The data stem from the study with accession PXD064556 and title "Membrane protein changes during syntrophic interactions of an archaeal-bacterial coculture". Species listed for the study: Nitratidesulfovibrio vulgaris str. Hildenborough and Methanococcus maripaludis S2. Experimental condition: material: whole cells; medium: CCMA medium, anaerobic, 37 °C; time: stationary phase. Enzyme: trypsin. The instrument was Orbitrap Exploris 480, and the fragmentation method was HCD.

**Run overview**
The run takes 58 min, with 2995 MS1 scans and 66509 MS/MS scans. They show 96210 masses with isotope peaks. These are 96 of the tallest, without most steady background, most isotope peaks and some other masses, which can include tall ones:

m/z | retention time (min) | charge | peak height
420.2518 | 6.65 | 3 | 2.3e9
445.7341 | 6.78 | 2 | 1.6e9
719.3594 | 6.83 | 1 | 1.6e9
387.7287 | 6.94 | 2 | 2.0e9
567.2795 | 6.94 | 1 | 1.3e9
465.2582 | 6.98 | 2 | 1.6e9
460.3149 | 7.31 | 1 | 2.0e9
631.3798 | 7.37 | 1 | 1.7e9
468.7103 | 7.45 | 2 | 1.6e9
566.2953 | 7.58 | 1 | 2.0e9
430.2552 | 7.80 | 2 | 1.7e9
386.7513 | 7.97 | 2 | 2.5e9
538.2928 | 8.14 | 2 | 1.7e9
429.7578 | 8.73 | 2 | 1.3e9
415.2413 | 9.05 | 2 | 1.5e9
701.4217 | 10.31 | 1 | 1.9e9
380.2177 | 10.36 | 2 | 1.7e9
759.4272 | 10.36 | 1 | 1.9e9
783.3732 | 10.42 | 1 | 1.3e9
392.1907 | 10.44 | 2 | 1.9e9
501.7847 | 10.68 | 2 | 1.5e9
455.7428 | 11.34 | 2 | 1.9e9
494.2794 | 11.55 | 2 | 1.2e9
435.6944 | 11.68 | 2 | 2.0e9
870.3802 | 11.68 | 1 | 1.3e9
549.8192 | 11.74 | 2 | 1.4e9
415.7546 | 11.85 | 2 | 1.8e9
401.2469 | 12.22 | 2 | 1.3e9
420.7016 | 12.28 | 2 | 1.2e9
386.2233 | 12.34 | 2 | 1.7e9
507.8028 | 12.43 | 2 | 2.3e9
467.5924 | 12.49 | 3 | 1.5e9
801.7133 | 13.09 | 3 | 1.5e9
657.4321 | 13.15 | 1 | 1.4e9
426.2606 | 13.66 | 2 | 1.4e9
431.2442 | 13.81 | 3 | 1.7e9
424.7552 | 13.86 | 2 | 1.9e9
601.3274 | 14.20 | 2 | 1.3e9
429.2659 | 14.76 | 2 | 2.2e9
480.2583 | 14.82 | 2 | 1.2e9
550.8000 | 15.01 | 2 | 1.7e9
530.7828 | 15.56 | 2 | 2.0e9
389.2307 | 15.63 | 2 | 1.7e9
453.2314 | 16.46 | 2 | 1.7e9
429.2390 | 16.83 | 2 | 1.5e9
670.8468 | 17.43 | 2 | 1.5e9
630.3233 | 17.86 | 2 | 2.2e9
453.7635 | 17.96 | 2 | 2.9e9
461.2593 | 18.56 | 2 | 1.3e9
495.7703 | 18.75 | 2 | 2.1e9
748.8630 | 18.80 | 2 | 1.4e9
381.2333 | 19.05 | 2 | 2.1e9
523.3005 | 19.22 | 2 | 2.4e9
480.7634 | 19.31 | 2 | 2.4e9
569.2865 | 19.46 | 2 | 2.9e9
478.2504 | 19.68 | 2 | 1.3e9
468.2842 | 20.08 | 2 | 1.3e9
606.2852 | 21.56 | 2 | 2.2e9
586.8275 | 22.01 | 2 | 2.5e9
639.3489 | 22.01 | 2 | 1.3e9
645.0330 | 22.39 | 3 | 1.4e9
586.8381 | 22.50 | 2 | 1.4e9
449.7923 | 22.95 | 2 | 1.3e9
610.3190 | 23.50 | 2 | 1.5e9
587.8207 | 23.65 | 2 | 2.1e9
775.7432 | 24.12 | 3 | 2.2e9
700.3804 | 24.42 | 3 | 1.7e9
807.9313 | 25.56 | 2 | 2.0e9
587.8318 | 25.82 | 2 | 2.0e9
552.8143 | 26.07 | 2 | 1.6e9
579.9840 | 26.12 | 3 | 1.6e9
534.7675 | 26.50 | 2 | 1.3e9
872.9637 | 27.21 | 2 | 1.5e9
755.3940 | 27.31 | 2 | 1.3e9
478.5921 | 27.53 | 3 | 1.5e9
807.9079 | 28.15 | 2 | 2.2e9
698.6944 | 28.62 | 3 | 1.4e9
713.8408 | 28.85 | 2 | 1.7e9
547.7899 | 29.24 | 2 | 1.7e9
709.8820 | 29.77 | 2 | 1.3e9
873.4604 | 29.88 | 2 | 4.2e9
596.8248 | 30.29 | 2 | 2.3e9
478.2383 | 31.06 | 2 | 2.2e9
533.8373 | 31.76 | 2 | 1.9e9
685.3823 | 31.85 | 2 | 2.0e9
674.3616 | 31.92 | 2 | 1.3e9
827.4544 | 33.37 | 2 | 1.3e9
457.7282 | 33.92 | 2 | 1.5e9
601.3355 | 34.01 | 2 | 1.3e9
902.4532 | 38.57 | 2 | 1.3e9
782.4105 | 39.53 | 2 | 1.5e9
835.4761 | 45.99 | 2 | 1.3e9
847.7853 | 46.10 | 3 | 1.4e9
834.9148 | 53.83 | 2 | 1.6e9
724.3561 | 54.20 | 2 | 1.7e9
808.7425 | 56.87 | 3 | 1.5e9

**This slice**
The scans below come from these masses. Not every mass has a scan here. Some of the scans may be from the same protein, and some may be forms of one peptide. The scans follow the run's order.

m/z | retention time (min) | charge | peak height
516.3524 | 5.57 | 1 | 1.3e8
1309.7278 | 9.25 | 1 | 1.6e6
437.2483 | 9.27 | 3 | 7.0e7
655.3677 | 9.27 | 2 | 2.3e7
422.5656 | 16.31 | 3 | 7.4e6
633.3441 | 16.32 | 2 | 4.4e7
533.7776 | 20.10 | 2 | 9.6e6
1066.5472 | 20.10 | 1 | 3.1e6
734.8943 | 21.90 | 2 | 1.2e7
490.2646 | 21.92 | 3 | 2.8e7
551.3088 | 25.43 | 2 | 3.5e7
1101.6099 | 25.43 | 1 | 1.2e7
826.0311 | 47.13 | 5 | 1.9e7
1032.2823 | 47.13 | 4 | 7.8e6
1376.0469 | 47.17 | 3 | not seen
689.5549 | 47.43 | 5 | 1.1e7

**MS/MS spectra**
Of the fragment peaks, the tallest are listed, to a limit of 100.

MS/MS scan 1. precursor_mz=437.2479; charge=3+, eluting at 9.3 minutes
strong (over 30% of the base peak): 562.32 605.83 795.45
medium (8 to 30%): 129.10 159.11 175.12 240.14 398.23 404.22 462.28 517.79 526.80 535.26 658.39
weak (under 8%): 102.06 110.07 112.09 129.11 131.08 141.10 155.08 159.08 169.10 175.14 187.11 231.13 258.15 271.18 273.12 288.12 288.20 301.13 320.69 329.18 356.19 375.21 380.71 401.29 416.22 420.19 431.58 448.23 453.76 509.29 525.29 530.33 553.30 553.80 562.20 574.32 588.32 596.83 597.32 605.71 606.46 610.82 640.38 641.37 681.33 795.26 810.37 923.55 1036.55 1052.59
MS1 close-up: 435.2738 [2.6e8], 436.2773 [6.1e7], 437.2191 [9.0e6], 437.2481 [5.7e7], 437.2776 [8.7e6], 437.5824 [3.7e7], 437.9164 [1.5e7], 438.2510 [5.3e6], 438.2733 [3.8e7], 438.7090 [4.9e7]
Best match: VSAEKHQELLR (near certain, 99%)
Source protein: Phosphoserine phosphatase (MMP0542, Q6LZT1, Methanococcus maripaludis)
Peak assignments: 175.12 = y1 +R | 288.20 = y2 +L | 401.29 = y3 +L | 530.33 = y4 +E | 658.39 = y5 +Q | 795.45 = y6 +H | 398.23 = y6 2+ | 923.55 = y7 +K | 462.28 = y7 2+ | 1052.59 = y8 +E | 526.80 = y8 2+ | 562.32 = y9 2+ +A | 375.21 = y9 3+ | 605.83 = y10 2+ +S | 404.22 = y10 3+ | 187.11 = b2 +VS | 258.15 = b3 +A | 271.18 = y2-NH3 | 640.38 = y5-H2O | 641.37 = y5-NH3 | 320.69 = y5-H2O 2+ | 453.76 = y7-NH3 2+ | 517.79 = y8-H2O 2+ | 553.80 = y9-NH3 2+ | 596.83 = y10-H2O 2+ | 597.32 = y10-NH3 2+ | 169.10 = b2-H2O | 240.14 = b3-H2O | 159.11 = a2 | 431.58 = precursor-NH3 3+ | 131.08 = SA-CO internal | 159.08 = SA internal | 288.12 = SAE internal | 329.18 = AEK internal | 416.22 = SAEK internal | 102.06 = imm. E | 110.07 = imm. H | 112.09 = imm. R-NH3 | 129.11 = imm. R

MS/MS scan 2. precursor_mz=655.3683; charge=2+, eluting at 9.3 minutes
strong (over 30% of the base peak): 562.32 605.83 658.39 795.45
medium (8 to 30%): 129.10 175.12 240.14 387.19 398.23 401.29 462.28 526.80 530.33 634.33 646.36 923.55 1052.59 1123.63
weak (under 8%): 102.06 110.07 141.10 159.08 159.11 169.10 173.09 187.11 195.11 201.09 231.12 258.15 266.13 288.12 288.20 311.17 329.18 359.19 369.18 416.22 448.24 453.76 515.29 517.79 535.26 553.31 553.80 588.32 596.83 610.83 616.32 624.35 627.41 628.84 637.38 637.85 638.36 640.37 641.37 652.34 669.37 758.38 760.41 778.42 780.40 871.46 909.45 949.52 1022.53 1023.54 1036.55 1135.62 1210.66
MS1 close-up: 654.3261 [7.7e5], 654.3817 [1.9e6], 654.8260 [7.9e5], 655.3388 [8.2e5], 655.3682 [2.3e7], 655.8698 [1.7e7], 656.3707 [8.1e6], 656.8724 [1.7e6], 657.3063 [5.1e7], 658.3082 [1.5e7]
The same neutral mass as scan 1, in a different charge state and at about the same time. The peaks in common include that scan's y6, y6 2+, y7, y7 2+, y8, y8 2+, y9 2+ and y10 2+.
Best match: VSAEKHQELLR (near certain, 99%)
Source protein: Phosphoserine phosphatase (MMP0542, Q6LZT1, Methanococcus maripaludis)
Peak assignments: 175.12 = y1 +R | 288.20 = y2 +L | 401.29 = y3 +L | 530.33 = y4 +E | 658.39 = y5 +Q | 795.45 = y6 +H | 398.23 = y6 2+ | 923.55 = y7 +K | 462.28 = y7 2+ | 1052.59 = y8 +E | 526.80 = y8 2+ | 1123.63 = y9 +A | 562.32 = y9 2+ | 1210.66 = y10 +S | 605.83 = y10 2+ | 187.11 = b2 +VS | 258.15 = b3 +A | 387.19 = b4 +E | 515.29 = b5 +K | 652.34 = b6 +H | 780.40 = b7 +Q | 909.45 = b8 +E | 1022.53 = b9 +L | 1135.62 = b10 +L | 640.37 = y5-H2O | 641.37 = y5-NH3 | 778.42 = y6-NH3 | 453.76 = y7-NH3 2+ | 517.79 = y8-H2O 2+ | 553.31 = y9-H2O 2+ | 553.80 = y9-NH3 2+ | 596.83 = y10-H2O 2+ | 169.10 = b2-H2O | 240.14 = b3-H2O | 369.18 = b4-H2O | 634.33 = b6-H2O | 159.11 = a2 | 359.19 = a4 | 624.35 = a6 | 646.36 = precursor-H2O 2+ | 159.08 = SA internal | 173.09 = AE-CO internal | 201.09 = AE internal | 266.13 = HQ internal | 288.12 = SAE internal | 311.17 = AEK-H2O internal | 329.18 = AEK internal | 416.22 = SAEK internal | 102.06 = imm. E | 110.07 = imm. H

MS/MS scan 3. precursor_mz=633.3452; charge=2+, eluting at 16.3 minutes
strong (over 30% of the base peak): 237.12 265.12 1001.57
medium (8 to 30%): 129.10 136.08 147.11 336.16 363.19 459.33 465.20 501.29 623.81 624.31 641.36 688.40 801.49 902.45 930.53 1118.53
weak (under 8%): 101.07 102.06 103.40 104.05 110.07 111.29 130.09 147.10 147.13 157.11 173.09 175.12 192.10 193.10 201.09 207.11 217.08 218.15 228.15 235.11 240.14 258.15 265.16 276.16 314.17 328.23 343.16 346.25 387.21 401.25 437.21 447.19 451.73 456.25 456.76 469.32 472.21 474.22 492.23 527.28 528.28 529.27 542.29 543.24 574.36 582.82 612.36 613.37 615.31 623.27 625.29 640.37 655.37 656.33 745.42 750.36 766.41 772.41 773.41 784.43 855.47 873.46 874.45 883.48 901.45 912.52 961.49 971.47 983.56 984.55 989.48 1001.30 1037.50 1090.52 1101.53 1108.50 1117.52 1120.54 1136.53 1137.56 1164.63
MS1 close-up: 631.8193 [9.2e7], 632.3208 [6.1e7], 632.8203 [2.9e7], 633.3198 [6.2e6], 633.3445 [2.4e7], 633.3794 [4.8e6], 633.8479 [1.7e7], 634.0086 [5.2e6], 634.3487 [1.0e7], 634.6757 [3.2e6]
Best match: TYAEINDLKAK (near certain, 99%)
Source protein: Phosphoserine phosphatase (MMP0542, Q6LZT1, Methanococcus maripaludis)
Peak assignments: 147.11 = y1 +K | 218.15 = y2 +A | 346.25 = y3 +K | 459.33 = y4 +L | 574.36 = y5 +D | 688.40 = y6 +N | 801.49 = y7 +I | 401.25 = y7 2+ | 930.53 = y8 +E | 1001.57 = y9 +A | 501.29 = y9 2+ | 1164.63 = y10 +Y | 582.82 = y10 2+ | 265.12 = b2 +TY | 336.16 = b3 +A | 465.20 = b4 +E | 129.10 = y1-H2O | 130.09 = y1-NH3 | 328.23 = y3-H2O | 912.52 = y8-H2O | 456.76 = y8-H2O 2+ | 983.56 = y9-H2O | 984.55 = y9-NH3 | 447.19 = b4-H2O | 237.12 = a2 | 437.21 = a4 | 173.09 = AE-CO internal | 201.09 = AE internal | 207.11 = YA-CO internal | 235.11 = YA internal | 314.17 = AEI internal | 343.16 = IND internal | 456.25 = INDL internal | 472.21 = EIND internal | 102.06 = imm. E | 136.08 = imm. Y
Looks chimeric with: RAPMAIMESEK, 2+, precursor 631.82. Ions: 228.15 = b2 | 276.16 = y2 | 363.19 = y3 | 492.23 = y4 | 527.28 = b5 | 623.27 = y5 | 640.37 = b6

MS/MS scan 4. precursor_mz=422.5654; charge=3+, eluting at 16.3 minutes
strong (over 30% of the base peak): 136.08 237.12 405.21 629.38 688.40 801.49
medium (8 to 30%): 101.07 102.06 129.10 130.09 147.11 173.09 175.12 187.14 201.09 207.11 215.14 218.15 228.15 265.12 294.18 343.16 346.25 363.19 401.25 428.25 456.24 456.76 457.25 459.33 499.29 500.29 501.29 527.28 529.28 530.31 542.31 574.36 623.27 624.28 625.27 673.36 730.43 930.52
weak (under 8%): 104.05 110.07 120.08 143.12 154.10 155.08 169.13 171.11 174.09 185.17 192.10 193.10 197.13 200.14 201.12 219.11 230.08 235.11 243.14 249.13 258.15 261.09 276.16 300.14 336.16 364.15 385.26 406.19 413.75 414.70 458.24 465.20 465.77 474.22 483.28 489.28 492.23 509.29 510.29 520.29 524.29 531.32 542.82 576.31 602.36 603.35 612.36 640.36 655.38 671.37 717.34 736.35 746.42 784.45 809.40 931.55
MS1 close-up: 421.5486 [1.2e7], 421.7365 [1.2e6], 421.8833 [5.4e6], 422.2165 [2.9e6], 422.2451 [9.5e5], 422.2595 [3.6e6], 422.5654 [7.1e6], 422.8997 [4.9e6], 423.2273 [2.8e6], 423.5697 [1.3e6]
The same neutral mass as scan 3, in a different charge state and at about the same time. Shared peaks include scan 3's y3, y4, y5, y6, y7, y7 2+, y8 and y9 2+.
Best match: TYAEINDLKAK (near certain, 99%)
Source protein: Phosphoserine phosphatase (MMP0542, Q6LZT1, Methanococcus maripaludis)
Peak assignments: 147.11 = y1 +K | 218.15 = y2 +A | 346.25 = y3 +K | 459.33 = y4 +L | 574.36 = y5 +D | 688.40 = y6 +N | 801.49 = y7 +I | 401.25 = y7 2+ | 930.52 = y8 +E | 465.77 = y8 2+ | 501.29 = y9 2+ +A | 265.12 = b2 +TY | 336.16 = b3 +A | 465.20 = b4 +E | 129.10 = y1-H2O | 130.09 = y1-NH3 | 200.14 = y2-H2O | 201.12 = y2-NH3 | 671.37 = y6-NH3 | 456.76 = y8-H2O 2+ | 457.25 = y8-NH3 2+ | 237.12 = a2 | 343.16 = IND internal | 364.15 = YAE internal | 102.06 = imm. E | 136.08 = imm. Y
Looks chimeric with: RAPMAIMESEK, 3+, precursor 421.55. Ions: 228.15 = b2 | 363.19 = y3 | 456.24 = b4 | 492.23 = y4 | 527.28 = b5 | 623.27 = y5 | 640.36 = b6 | 736.35 = y6

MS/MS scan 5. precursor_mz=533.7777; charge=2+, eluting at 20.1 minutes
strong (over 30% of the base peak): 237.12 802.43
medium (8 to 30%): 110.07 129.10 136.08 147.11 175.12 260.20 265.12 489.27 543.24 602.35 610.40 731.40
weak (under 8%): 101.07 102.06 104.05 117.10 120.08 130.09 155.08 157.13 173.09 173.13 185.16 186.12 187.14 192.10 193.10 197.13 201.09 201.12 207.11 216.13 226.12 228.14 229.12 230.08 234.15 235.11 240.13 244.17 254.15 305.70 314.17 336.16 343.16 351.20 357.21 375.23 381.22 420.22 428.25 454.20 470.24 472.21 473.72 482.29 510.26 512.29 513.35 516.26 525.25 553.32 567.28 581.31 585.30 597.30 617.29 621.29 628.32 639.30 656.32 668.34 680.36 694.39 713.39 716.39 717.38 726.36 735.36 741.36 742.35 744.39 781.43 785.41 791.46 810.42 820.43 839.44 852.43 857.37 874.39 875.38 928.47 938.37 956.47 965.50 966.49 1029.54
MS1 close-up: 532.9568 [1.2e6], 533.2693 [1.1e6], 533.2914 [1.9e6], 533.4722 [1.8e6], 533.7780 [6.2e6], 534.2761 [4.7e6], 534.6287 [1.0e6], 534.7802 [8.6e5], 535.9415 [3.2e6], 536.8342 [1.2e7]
Compared with scan 4, the neutral mass is about 199.13 Da lighter. Shared peaks include that scan's b2, b3 and y1. Shifted by that mass: scan 4's y4 to 260.20 (y2 here), y5 to 375.23 (y3 here), y6 to 489.27 (y4 here), y7 to 602.35 (y5 here), y8 to 731.40 (y6 here).
Best match: TYAEINDLK (near certain, 99%)
Source protein: Phosphoserine phosphatase (MMP0542, Q6LZT1, Methanococcus maripaludis)
Peak assignments: 147.11 = y1 +K | 260.20 = y2 +L | 375.23 = y3 +D | 489.27 = y4 +N | 602.35 = y5 +I | 731.40 = y6 +E | 802.43 = y7 +A | 965.50 = y8 +Y | 265.12 = b2 +TY | 336.16 = b3 +A | 129.10 = y1-H2O | 130.09 = y1-NH3 | 357.21 = y3-H2O | 713.39 = y6-H2O | 785.41 = y7-NH3 | 237.12 = a2 | 173.09 = AE-CO internal | 201.09 = AE internal | 201.12 = DL-CO internal | 207.11 = YA-CO internal | 228.14 = IN internal | 229.12 = DL internal | 230.08 = ND internal | 235.11 = YA internal | 314.17 = AEI internal | 343.16 = IND internal | 102.06 = imm. E | 136.08 = imm. Y

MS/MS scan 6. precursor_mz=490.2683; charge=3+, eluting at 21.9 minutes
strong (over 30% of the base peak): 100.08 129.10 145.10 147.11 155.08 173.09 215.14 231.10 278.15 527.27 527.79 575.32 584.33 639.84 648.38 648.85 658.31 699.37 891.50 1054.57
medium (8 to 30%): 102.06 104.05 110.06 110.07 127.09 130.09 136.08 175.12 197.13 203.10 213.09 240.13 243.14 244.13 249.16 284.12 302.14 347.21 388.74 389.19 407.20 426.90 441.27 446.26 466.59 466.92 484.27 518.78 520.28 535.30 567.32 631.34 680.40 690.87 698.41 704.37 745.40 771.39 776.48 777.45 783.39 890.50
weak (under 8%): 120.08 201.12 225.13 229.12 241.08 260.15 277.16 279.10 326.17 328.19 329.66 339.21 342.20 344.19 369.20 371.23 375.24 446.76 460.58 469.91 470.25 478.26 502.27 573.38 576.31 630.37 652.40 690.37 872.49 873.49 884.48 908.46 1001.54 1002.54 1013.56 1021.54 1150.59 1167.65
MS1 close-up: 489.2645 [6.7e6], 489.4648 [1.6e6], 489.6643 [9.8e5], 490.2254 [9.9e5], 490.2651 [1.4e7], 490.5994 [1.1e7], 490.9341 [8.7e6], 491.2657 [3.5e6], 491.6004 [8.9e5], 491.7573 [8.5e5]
Best match: ATELYDKLKEMK (very likely, 90%)
Source protein: Phosphoserine phosphatase (MMP0542, Q6LZT1, Methanococcus maripaludis)
Peak assignments: 147.11 = y1 +K | 278.15 = y2 +M | 407.20 = y3 +E | 535.30 = y4 +K | 648.38 = y5 +L | 776.48 = y6 +K | 388.74 = y6 2+ | 891.50 = y7 +D | 1054.57 = y8 +Y | 527.79 = y8 2+ | 1167.65 = y9 +L | 584.33 = y9 2+ | 648.85 = y10 2+ +E | 699.37 = y11 2+ +T | 466.59 = y11 3+ | 173.09 = b2 +AT | 302.14 = b3 +E | 129.10 = y1-H2O | 130.09 = y1-NH3 | 260.15 = y2-H2O | 389.19 = y3-H2O | 630.37 = y5-H2O | 873.49 = y7-H2O | 518.78 = y8-H2O 2+ | 575.32 = y9-H2O 2+ | 639.84 = y10-H2O 2+ | 690.37 = y11-H2O 2+ | 155.08 = b2-H2O | 284.12 = b3-H2O | 145.10 = a2 | 203.10 = TE-CO internal | 213.09 = TE-H2O internal | 215.14 = EL-CO internal | 225.13 = EL-H2O internal | 231.10 = TE internal | 243.14 = EL internal | 249.16 = LY-CO internal | 277.16 = LY internal | 279.10 = YD internal | 326.17 = TEL-H2O internal | 344.19 = TEL internal | 502.27 = LKEM internal | 520.28 = LYDK internal | 102.06 = imm. E | 104.05 = imm. M | 136.08 = imm. Y | 466.92 = y11 3+ iso1 | 690.87 = y11-H2O 2+ iso1

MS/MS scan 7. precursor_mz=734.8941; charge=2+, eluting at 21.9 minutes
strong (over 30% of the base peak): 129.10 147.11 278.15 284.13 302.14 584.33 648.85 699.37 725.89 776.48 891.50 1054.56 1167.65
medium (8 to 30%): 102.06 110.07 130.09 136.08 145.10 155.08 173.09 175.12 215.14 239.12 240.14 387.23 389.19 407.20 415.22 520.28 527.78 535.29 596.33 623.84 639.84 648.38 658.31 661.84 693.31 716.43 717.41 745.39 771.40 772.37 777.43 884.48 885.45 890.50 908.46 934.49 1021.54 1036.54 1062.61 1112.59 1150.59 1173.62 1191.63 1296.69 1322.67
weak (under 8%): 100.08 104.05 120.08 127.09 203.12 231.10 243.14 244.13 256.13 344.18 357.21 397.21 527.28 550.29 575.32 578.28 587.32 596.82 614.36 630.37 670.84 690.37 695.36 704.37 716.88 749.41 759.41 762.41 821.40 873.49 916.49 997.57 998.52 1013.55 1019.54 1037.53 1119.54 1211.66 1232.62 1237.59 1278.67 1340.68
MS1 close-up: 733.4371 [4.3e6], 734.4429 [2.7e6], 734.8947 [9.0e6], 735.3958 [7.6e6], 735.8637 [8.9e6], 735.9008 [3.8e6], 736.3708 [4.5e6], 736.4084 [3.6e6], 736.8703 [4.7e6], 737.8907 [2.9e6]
Same neutral mass as scan 6, in a different charge state and at about the same time. Recurring here: that scan's y6, y7, y8, y8 2+, y9, y9 2+, y10 2+ and y11 2+.
Best match: ATELYDKLKEMK (near certain, 99%)
Source protein: Phosphoserine phosphatase (MMP0542, Q6LZT1, Methanococcus maripaludis)
Peak assignments: 147.11 = y1 +K | 278.15 = y2 +M | 407.20 = y3 +E | 535.29 = y4 +K | 648.38 = y5 +L | 776.48 = y6 +K | 891.50 = y7 +D | 1054.56 = y8 +Y | 527.78 = y8 2+ | 1167.65 = y9 +L | 584.33 = y9 2+ | 1296.69 = y10 +E | 648.85 = y10 2+ | 699.37 = y11 2+ +T | 173.09 = b2 +AT | 302.14 = b3 +E | 415.22 = b4 +L | 578.28 = b5 +Y | 693.31 = b6 +D | 821.40 = b7 +K | 934.49 = b8 +L | 1191.63 = b10 +KE | 1322.67 = b11 +M | 661.84 = b11 2+ | 129.10 = y1-H2O | 130.09 = y1-NH3 | 389.19 = y3-H2O | 630.37 = y5-H2O | 873.49 = y7-H2O | 575.32 = y9-H2O 2+ | 639.84 = y10-H2O 2+ | 690.37 = y11-H2O 2+ | 155.08 = b2-H2O | 284.13 = b3-H2O | 397.21 = b4-H2O | 916.49 = b8-H2O | 1173.62 = b10-H2O | 587.32 = b10-H2O 2+ | 145.10 = a2 | 387.23 = a4 | 550.29 = a5 | 725.89 = precursor-H2O 2+ | 215.14 = EL-CO internal | 243.14 = EL internal | 244.13 = DK internal | 344.18 = TEL internal | 357.21 = DKL internal | 520.28 = LYDK internal | 102.06 = imm. E | 104.05 = imm. M | 136.08 = imm. Y

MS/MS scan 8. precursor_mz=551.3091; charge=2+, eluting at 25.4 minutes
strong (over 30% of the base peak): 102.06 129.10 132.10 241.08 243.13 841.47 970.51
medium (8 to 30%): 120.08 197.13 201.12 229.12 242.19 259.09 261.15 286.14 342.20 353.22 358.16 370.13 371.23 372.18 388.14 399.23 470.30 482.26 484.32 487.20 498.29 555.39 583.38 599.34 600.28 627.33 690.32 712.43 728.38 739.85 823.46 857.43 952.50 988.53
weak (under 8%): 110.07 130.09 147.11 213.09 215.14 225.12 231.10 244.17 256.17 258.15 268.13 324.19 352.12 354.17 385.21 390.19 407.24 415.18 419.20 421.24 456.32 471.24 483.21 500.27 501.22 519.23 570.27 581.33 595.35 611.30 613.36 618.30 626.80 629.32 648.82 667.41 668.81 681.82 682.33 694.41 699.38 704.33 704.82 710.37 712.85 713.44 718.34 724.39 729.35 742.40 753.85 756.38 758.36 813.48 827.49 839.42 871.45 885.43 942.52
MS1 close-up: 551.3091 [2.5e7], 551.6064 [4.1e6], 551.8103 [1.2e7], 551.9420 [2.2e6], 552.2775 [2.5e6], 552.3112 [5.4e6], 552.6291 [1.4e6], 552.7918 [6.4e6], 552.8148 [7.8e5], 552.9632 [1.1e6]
Best match: IKEIVEEEL (near certain, 99%)
Source protein: Phosphoserine phosphatase (MMP0542, Q6LZT1, Methanococcus maripaludis)
Peak assignments: 132.10 = y1 +L | 261.15 = y2 +E | 390.19 = y3 +E | 519.23 = y4 +E | 618.30 = y5 +V | 988.53 = y8 +KEI | 242.19 = b2 +IK | 371.23 = b3 +E | 484.32 = b4 +I | 583.38 = b5 +V | 712.43 = b6 +E | 841.47 = b7 +E | 421.24 = b7 2+ | 970.51 = b8 +E | 243.13 = y2-H2O | 372.18 = y3-H2O | 501.22 = y4-H2O | 353.22 = b3-H2O | 694.41 = b6-H2O | 823.46 = b7-H2O | 952.50 = b8-H2O | 456.32 = a4 | 555.39 = a5 | 813.48 = a7 | 942.52 = a8 | 201.12 = VE-CO internal | 229.12 = VE internal | 231.10 = EE-CO internal | 241.08 = EE-H2O internal | 258.15 = KE internal | 259.09 = EE internal | 324.19 = EIV-H2O internal | 342.20 = EIV internal | 358.16 = VEE internal | 370.13 = EEE-H2O internal | 388.14 = EEE internal | 470.30 = KEIV internal | 487.20 = VEEE internal | 102.06 = imm. E

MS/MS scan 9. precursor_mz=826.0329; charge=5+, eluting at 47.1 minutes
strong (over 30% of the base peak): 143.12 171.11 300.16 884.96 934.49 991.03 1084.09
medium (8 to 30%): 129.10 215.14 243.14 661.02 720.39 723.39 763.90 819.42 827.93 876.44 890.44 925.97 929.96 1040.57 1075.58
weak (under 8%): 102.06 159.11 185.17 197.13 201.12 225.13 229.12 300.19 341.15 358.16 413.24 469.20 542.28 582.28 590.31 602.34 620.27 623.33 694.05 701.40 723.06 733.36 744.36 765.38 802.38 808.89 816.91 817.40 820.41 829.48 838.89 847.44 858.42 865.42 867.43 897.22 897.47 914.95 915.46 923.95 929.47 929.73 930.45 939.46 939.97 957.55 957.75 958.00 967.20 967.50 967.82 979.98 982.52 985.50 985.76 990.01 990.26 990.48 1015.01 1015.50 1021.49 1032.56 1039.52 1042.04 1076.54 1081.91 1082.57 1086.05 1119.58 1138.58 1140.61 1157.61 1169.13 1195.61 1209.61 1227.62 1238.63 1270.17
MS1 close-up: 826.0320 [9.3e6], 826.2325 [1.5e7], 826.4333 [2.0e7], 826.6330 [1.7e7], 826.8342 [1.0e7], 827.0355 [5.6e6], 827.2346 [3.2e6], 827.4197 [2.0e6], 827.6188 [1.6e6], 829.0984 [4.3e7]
Best match: AVELEDLNETIKTMSDGISVLVNQSSEEHKKVLENAR (near certain, 99%)
Source protein: Phosphoserine phosphatase (MMP0542, Q6LZT1, Methanococcus maripaludis)
Peak assignments: 602.34 = y5 | 701.40 = y6 +V | 829.48 = y7 +K | 720.39 = y12 2+ | 763.90 = y13 2+ +S | 827.93 = y14 2+ +Q | 884.96 = y15 2+ +N | 590.31 = y15 3+ | 934.49 = y16 2+ +V | 623.33 = y16 3+ | 991.03 = y17 2+ +L | 661.02 = y17 3+ | 1040.57 = y18 2+ +V | 694.05 = y18 3+ | 1084.09 = y19 2+ +S | 723.06 = y19 3+ | 1169.13 = y21 2+ +GI | 1270.17 = y23 2+ +SD | 1119.58 = y30 3+ | 1195.61 = y32 3+ +DL | 1238.63 = y33 3+ +E | 171.11 = b2 +AV | 300.16 = b3 +E | 413.24 = b4 +L | 542.28 = b5 +E | 1227.62 = b11 | 923.95 = b17 2+ | 819.42 = y14-NH3 2+ | 876.44 = y15-NH3 2+ | 925.97 = y16-NH3 2+ | 982.52 = y17-NH3 2+ | 1075.58 = y19-NH3 2+ | 1209.61 = b11-H2O | 914.95 = b17-H2O 2+ | 1015.01 = b19-H2O 2+ | 1015.50 = b19-NH3 2+ | 143.12 = a2 | 197.13 = TI-H2O internal | 201.12 = IS internal | 215.14 = TI internal | 225.13 = EL-H2O internal | 229.12 = VE internal | 243.14 = EL internal | 300.19 = ISV internal | 358.16 = LED internal | 102.06 = imm. E | 723.39 = y19 3+ iso1 | 915.46 = b17-H2O 2+ iso1

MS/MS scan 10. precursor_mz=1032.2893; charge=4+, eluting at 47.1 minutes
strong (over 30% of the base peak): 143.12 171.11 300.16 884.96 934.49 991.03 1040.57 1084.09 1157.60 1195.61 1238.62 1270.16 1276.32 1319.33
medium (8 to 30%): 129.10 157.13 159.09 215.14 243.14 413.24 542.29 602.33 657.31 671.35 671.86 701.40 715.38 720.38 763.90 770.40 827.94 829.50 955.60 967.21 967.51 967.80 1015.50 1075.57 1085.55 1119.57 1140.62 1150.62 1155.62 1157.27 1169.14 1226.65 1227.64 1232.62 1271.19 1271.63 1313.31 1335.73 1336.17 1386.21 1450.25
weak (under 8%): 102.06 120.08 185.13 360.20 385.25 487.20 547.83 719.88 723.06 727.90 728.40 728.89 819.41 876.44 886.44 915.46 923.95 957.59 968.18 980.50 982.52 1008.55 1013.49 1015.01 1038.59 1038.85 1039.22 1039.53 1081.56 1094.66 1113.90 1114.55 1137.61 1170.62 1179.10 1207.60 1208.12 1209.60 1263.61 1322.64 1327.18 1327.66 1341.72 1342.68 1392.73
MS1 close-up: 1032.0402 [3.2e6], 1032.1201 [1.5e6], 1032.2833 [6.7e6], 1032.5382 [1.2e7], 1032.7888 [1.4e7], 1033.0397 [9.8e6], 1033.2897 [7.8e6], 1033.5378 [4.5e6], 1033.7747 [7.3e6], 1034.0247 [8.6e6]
The same neutral mass as scan 9, at another charge and at about the same time. Recurring here: that scan's y18 2+, y19 2+, y19 3+, y21 2+, y23 2+, y30 3+, y32 3+ and y33 3+.
Best match: AVELEDLNETIKTMSDGISVLVNQSSEEHKKVLENAR (near certain, 99%)
Source protein: Phosphoserine phosphatase (MMP0542, Q6LZT1, Methanococcus maripaludis)
Peak assignments: 360.20 = y3 +NAR | 602.33 = y5 +LE | 701.40 = y6 +V | 829.50 = y7 +K | 957.59 = y8 +K | 1094.66 = y9 +H | 547.83 = y9 2+ | 720.38 = y12 2+ +SEE | 763.90 = y13 2+ +S | 827.94 = y14 2+ +Q | 884.96 = y15 2+ +N | 934.49 = y16 2+ +V | 991.03 = y17 2+ +L | 1040.57 = y18 2+ +V | 1084.09 = y19 2+ +S | 723.06 = y19 3+ | 1140.62 = y20 2+ +I | 1169.14 = y21 2+ +G | 1226.65 = y22 2+ +D | 1270.16 = y23 2+ +S | 1386.21 = y25 2+ +TM | 1450.25 = y26 2+ +K | 1081.56 = y29 3+ +ETI | 1119.57 = y30 3+ +N | 1157.27 = y31 3+ +L | 1195.61 = y32 3+ +D | 1238.62 = y33 3+ +E | 1276.32 = y34 3+ +L | 1319.33 = y35 3+ +E | 171.11 = b2 +AV | 300.16 = b3 +E | 413.24 = b4 +L | 542.29 = b5 +E | 657.31 = b6 +D | 770.40 = b7 +L | 1013.49 = b9 +NE | 728.89 = b13 2+ | 923.95 = b17 2+ | 980.50 = b18 2+ +I | 819.41 = y14-NH3 2+ | 876.44 = y15-NH3 2+ | 982.52 = y17-NH3 2+ | 1075.57 = y19-NH3 2+ | 1327.18 = y24-NH3 2+ | 1209.60 = b11-H2O | 719.88 = b13-H2O 2+ | 886.44 = b16-H2O 2+ | 1015.50 = b19-NH3 2+ | 1170.62 = b22-H2O 2+ | 1227.64 = b23-H2O 2+ | 143.12 = a2 | 385.25 = a4 | 215.14 = TI internal | 243.14 = EL internal | 487.20 = ELED internal | 102.06 = imm. E | 1157.60 = y31 3+ iso1

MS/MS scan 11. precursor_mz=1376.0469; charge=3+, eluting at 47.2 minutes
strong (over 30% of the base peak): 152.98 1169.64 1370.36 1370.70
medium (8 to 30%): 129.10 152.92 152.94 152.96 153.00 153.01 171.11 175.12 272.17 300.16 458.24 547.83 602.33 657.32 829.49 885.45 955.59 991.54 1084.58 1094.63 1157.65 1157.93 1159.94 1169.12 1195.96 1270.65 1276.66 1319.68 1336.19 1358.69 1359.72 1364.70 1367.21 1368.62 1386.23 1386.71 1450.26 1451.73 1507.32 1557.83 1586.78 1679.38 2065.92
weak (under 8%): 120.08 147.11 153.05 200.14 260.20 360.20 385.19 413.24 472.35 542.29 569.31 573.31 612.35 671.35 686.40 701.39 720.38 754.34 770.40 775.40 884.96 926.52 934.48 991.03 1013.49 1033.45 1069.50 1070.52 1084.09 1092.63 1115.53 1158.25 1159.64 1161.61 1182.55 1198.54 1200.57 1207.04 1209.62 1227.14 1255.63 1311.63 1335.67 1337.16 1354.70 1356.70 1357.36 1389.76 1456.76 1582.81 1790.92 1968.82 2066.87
The same neutral mass as scan 10, at another charge and at about the same time. The peaks in common include that scan's y12 2+, y15 2+, y16 2+, y17 2+, y19 2+, y21 2+, y25 2+ and y26 2+.
Best match: AVELEDLNETIKTMSDGISVLVNQSSEEHKKVLENAR (near certain, 99%)
Source protein: Phosphoserine phosphatase (MMP0542, Q6LZT1, Methanococcus maripaludis)
Peak assignments: 175.12 = y1 +R | 360.20 = y3 +NA | 602.33 = y5 +LE | 701.39 = y6 +V | 829.49 = y7 +K | 1094.63 = y9 +HK | 547.83 = y9 2+ | 612.35 = y10 2+ +E | 720.38 = y12 2+ +SE | 884.96 = y15 2+ +NQS | 934.48 = y16 2+ +V | 991.03 = y17 2+ +L | 1084.09 = y19 2+ +SV | 1169.12 = y21 2+ +GI | 1335.67 = y24 2+ +MSD | 1386.23 = y25 2+ +T | 1450.26 = y26 2+ +K | 171.11 = b2 +AV | 300.16 = b3 +E | 413.24 = b4 +L | 542.29 = b5 +E | 657.32 = b6 +D | 770.40 = b7 +L | 1013.49 = b9 +NE | 1456.76 = b13 | 1209.62 = b11-H2O | 1370.36 = precursor-NH3 3+ | 991.54 = y17 2+ iso1 | 1084.58 = y19 2+ iso1 | 1370.70 = precursor-NH3 3+ iso1

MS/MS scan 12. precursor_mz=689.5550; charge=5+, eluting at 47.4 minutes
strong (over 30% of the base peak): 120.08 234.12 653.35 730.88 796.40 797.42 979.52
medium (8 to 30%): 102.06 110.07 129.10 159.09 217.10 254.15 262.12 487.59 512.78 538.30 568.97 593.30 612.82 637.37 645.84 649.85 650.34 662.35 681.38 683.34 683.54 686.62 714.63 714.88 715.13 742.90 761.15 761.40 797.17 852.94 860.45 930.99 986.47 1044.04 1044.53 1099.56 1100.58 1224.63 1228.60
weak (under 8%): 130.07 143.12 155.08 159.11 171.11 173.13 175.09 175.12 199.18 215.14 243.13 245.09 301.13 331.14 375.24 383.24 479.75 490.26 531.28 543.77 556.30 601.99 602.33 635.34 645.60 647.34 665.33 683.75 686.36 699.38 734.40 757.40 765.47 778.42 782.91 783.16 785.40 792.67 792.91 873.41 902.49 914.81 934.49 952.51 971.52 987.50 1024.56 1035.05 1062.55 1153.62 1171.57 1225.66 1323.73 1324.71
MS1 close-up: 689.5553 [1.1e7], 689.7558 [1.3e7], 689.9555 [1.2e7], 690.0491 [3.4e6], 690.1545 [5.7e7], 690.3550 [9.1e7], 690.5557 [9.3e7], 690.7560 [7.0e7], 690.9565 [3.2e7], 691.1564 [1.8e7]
Compared with scan 11, the neutral mass is about 682.38 Da lighter. The peaks in common include scan 11's b2. Shifted by that mass, divided by the ion's charge: that scan's y15 2+ to 543.77 (y9 2+ here), y16 2+ to 593.30 (y10 2+ here), y17 2+ to 649.85 (y11 2+ here), y19 2+ to 742.90 (y13 2+ here).
Best match: AVELEDLNETIKTMSDGISVLVNQSSEEHKK (toss-up, 60%)
Source protein: Phosphoserine phosphatase (MMP0542, Q6LZT1, Methanococcus maripaludis), if the peptide is right
Peak assignments: 543.77 = y9 2+ | 593.30 = y10 2+ +V | 649.85 = y11 2+ +L | 699.38 = y12 2+ +V | 742.90 = y13 2+ +S | 171.11 = b2 +AV | 129.10 = y1-H2O | 785.40 = b14-H2O 2+ | 143.12 = a2 | 102.06 = imm. E | 110.07 = imm. H
Looks chimeric with: NFGSWLYHEILEPGVLMHVAESGDKVYTVR, 5+, precursor 690.15. Ions: 175.12 = y1 | 262.12 = b2 | 375.24 = y3 | 538.30 = y4 | 637.37 = y5 | 765.47 = y6 | 1224.63 = y11

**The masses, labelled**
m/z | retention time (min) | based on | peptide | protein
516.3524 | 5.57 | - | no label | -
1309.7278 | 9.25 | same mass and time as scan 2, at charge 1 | VSAEKHQELLR | Phosphoserine phosphatase (Q6LZT1)
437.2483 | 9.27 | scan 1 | VSAEKHQELLR | Phosphoserine phosphatase (Q6LZT1)
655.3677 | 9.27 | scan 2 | VSAEKHQELLR | Phosphoserine phosphatase (Q6LZT1)
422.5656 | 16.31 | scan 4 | TYAEINDLKAK | Phosphoserine phosphatase (Q6LZT1)
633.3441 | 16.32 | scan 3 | TYAEINDLKAK | Phosphoserine phosphatase (Q6LZT1)
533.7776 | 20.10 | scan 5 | TYAEINDLK | Phosphoserine phosphatase (Q6LZT1)
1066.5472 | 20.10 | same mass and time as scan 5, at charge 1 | TYAEINDLK | Phosphoserine phosphatase (Q6LZT1)
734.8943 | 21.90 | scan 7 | ATELYDKLKEMK | Phosphoserine phosphatase (Q6LZT1)
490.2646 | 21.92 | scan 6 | ATELYDKLKEMK | Phosphoserine phosphatase (Q6LZT1)
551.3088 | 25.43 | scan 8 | IKEIVEEEL | Phosphoserine phosphatase (Q6LZT1)
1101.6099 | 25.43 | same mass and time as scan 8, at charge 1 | IKEIVEEEL | Phosphoserine phosphatase (Q6LZT1)
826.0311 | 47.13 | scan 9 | AVELEDLNETIKTMSDGISVLVNQSSEEHKKVLENAR | Phosphoserine phosphatase (Q6LZT1)
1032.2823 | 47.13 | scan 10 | AVELEDLNETIKTMSDGISVLVNQSSEEHKKVLENAR | Phosphoserine phosphatase (Q6LZT1)
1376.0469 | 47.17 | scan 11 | AVELEDLNETIKTMSDGISVLVNQSSEEHKKVLENAR | Phosphoserine phosphatase (Q6LZT1)
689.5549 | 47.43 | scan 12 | AVELEDLNETIKTMSDGISVLVNQSSEEHKK (uncertain) | Phosphoserine phosphatase (Q6LZT1), if the peptide is right

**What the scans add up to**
- Scans 1, 2, 3, 4, 5, 6, 7, 8, 9, 10 and 11: 6 peptides of Phosphoserine phosphatase (MMP0542, Q6LZT1, Methanococcus maripaludis). These scans cover residues 130-209 of its 209 residues. Scan 12 may belong here too.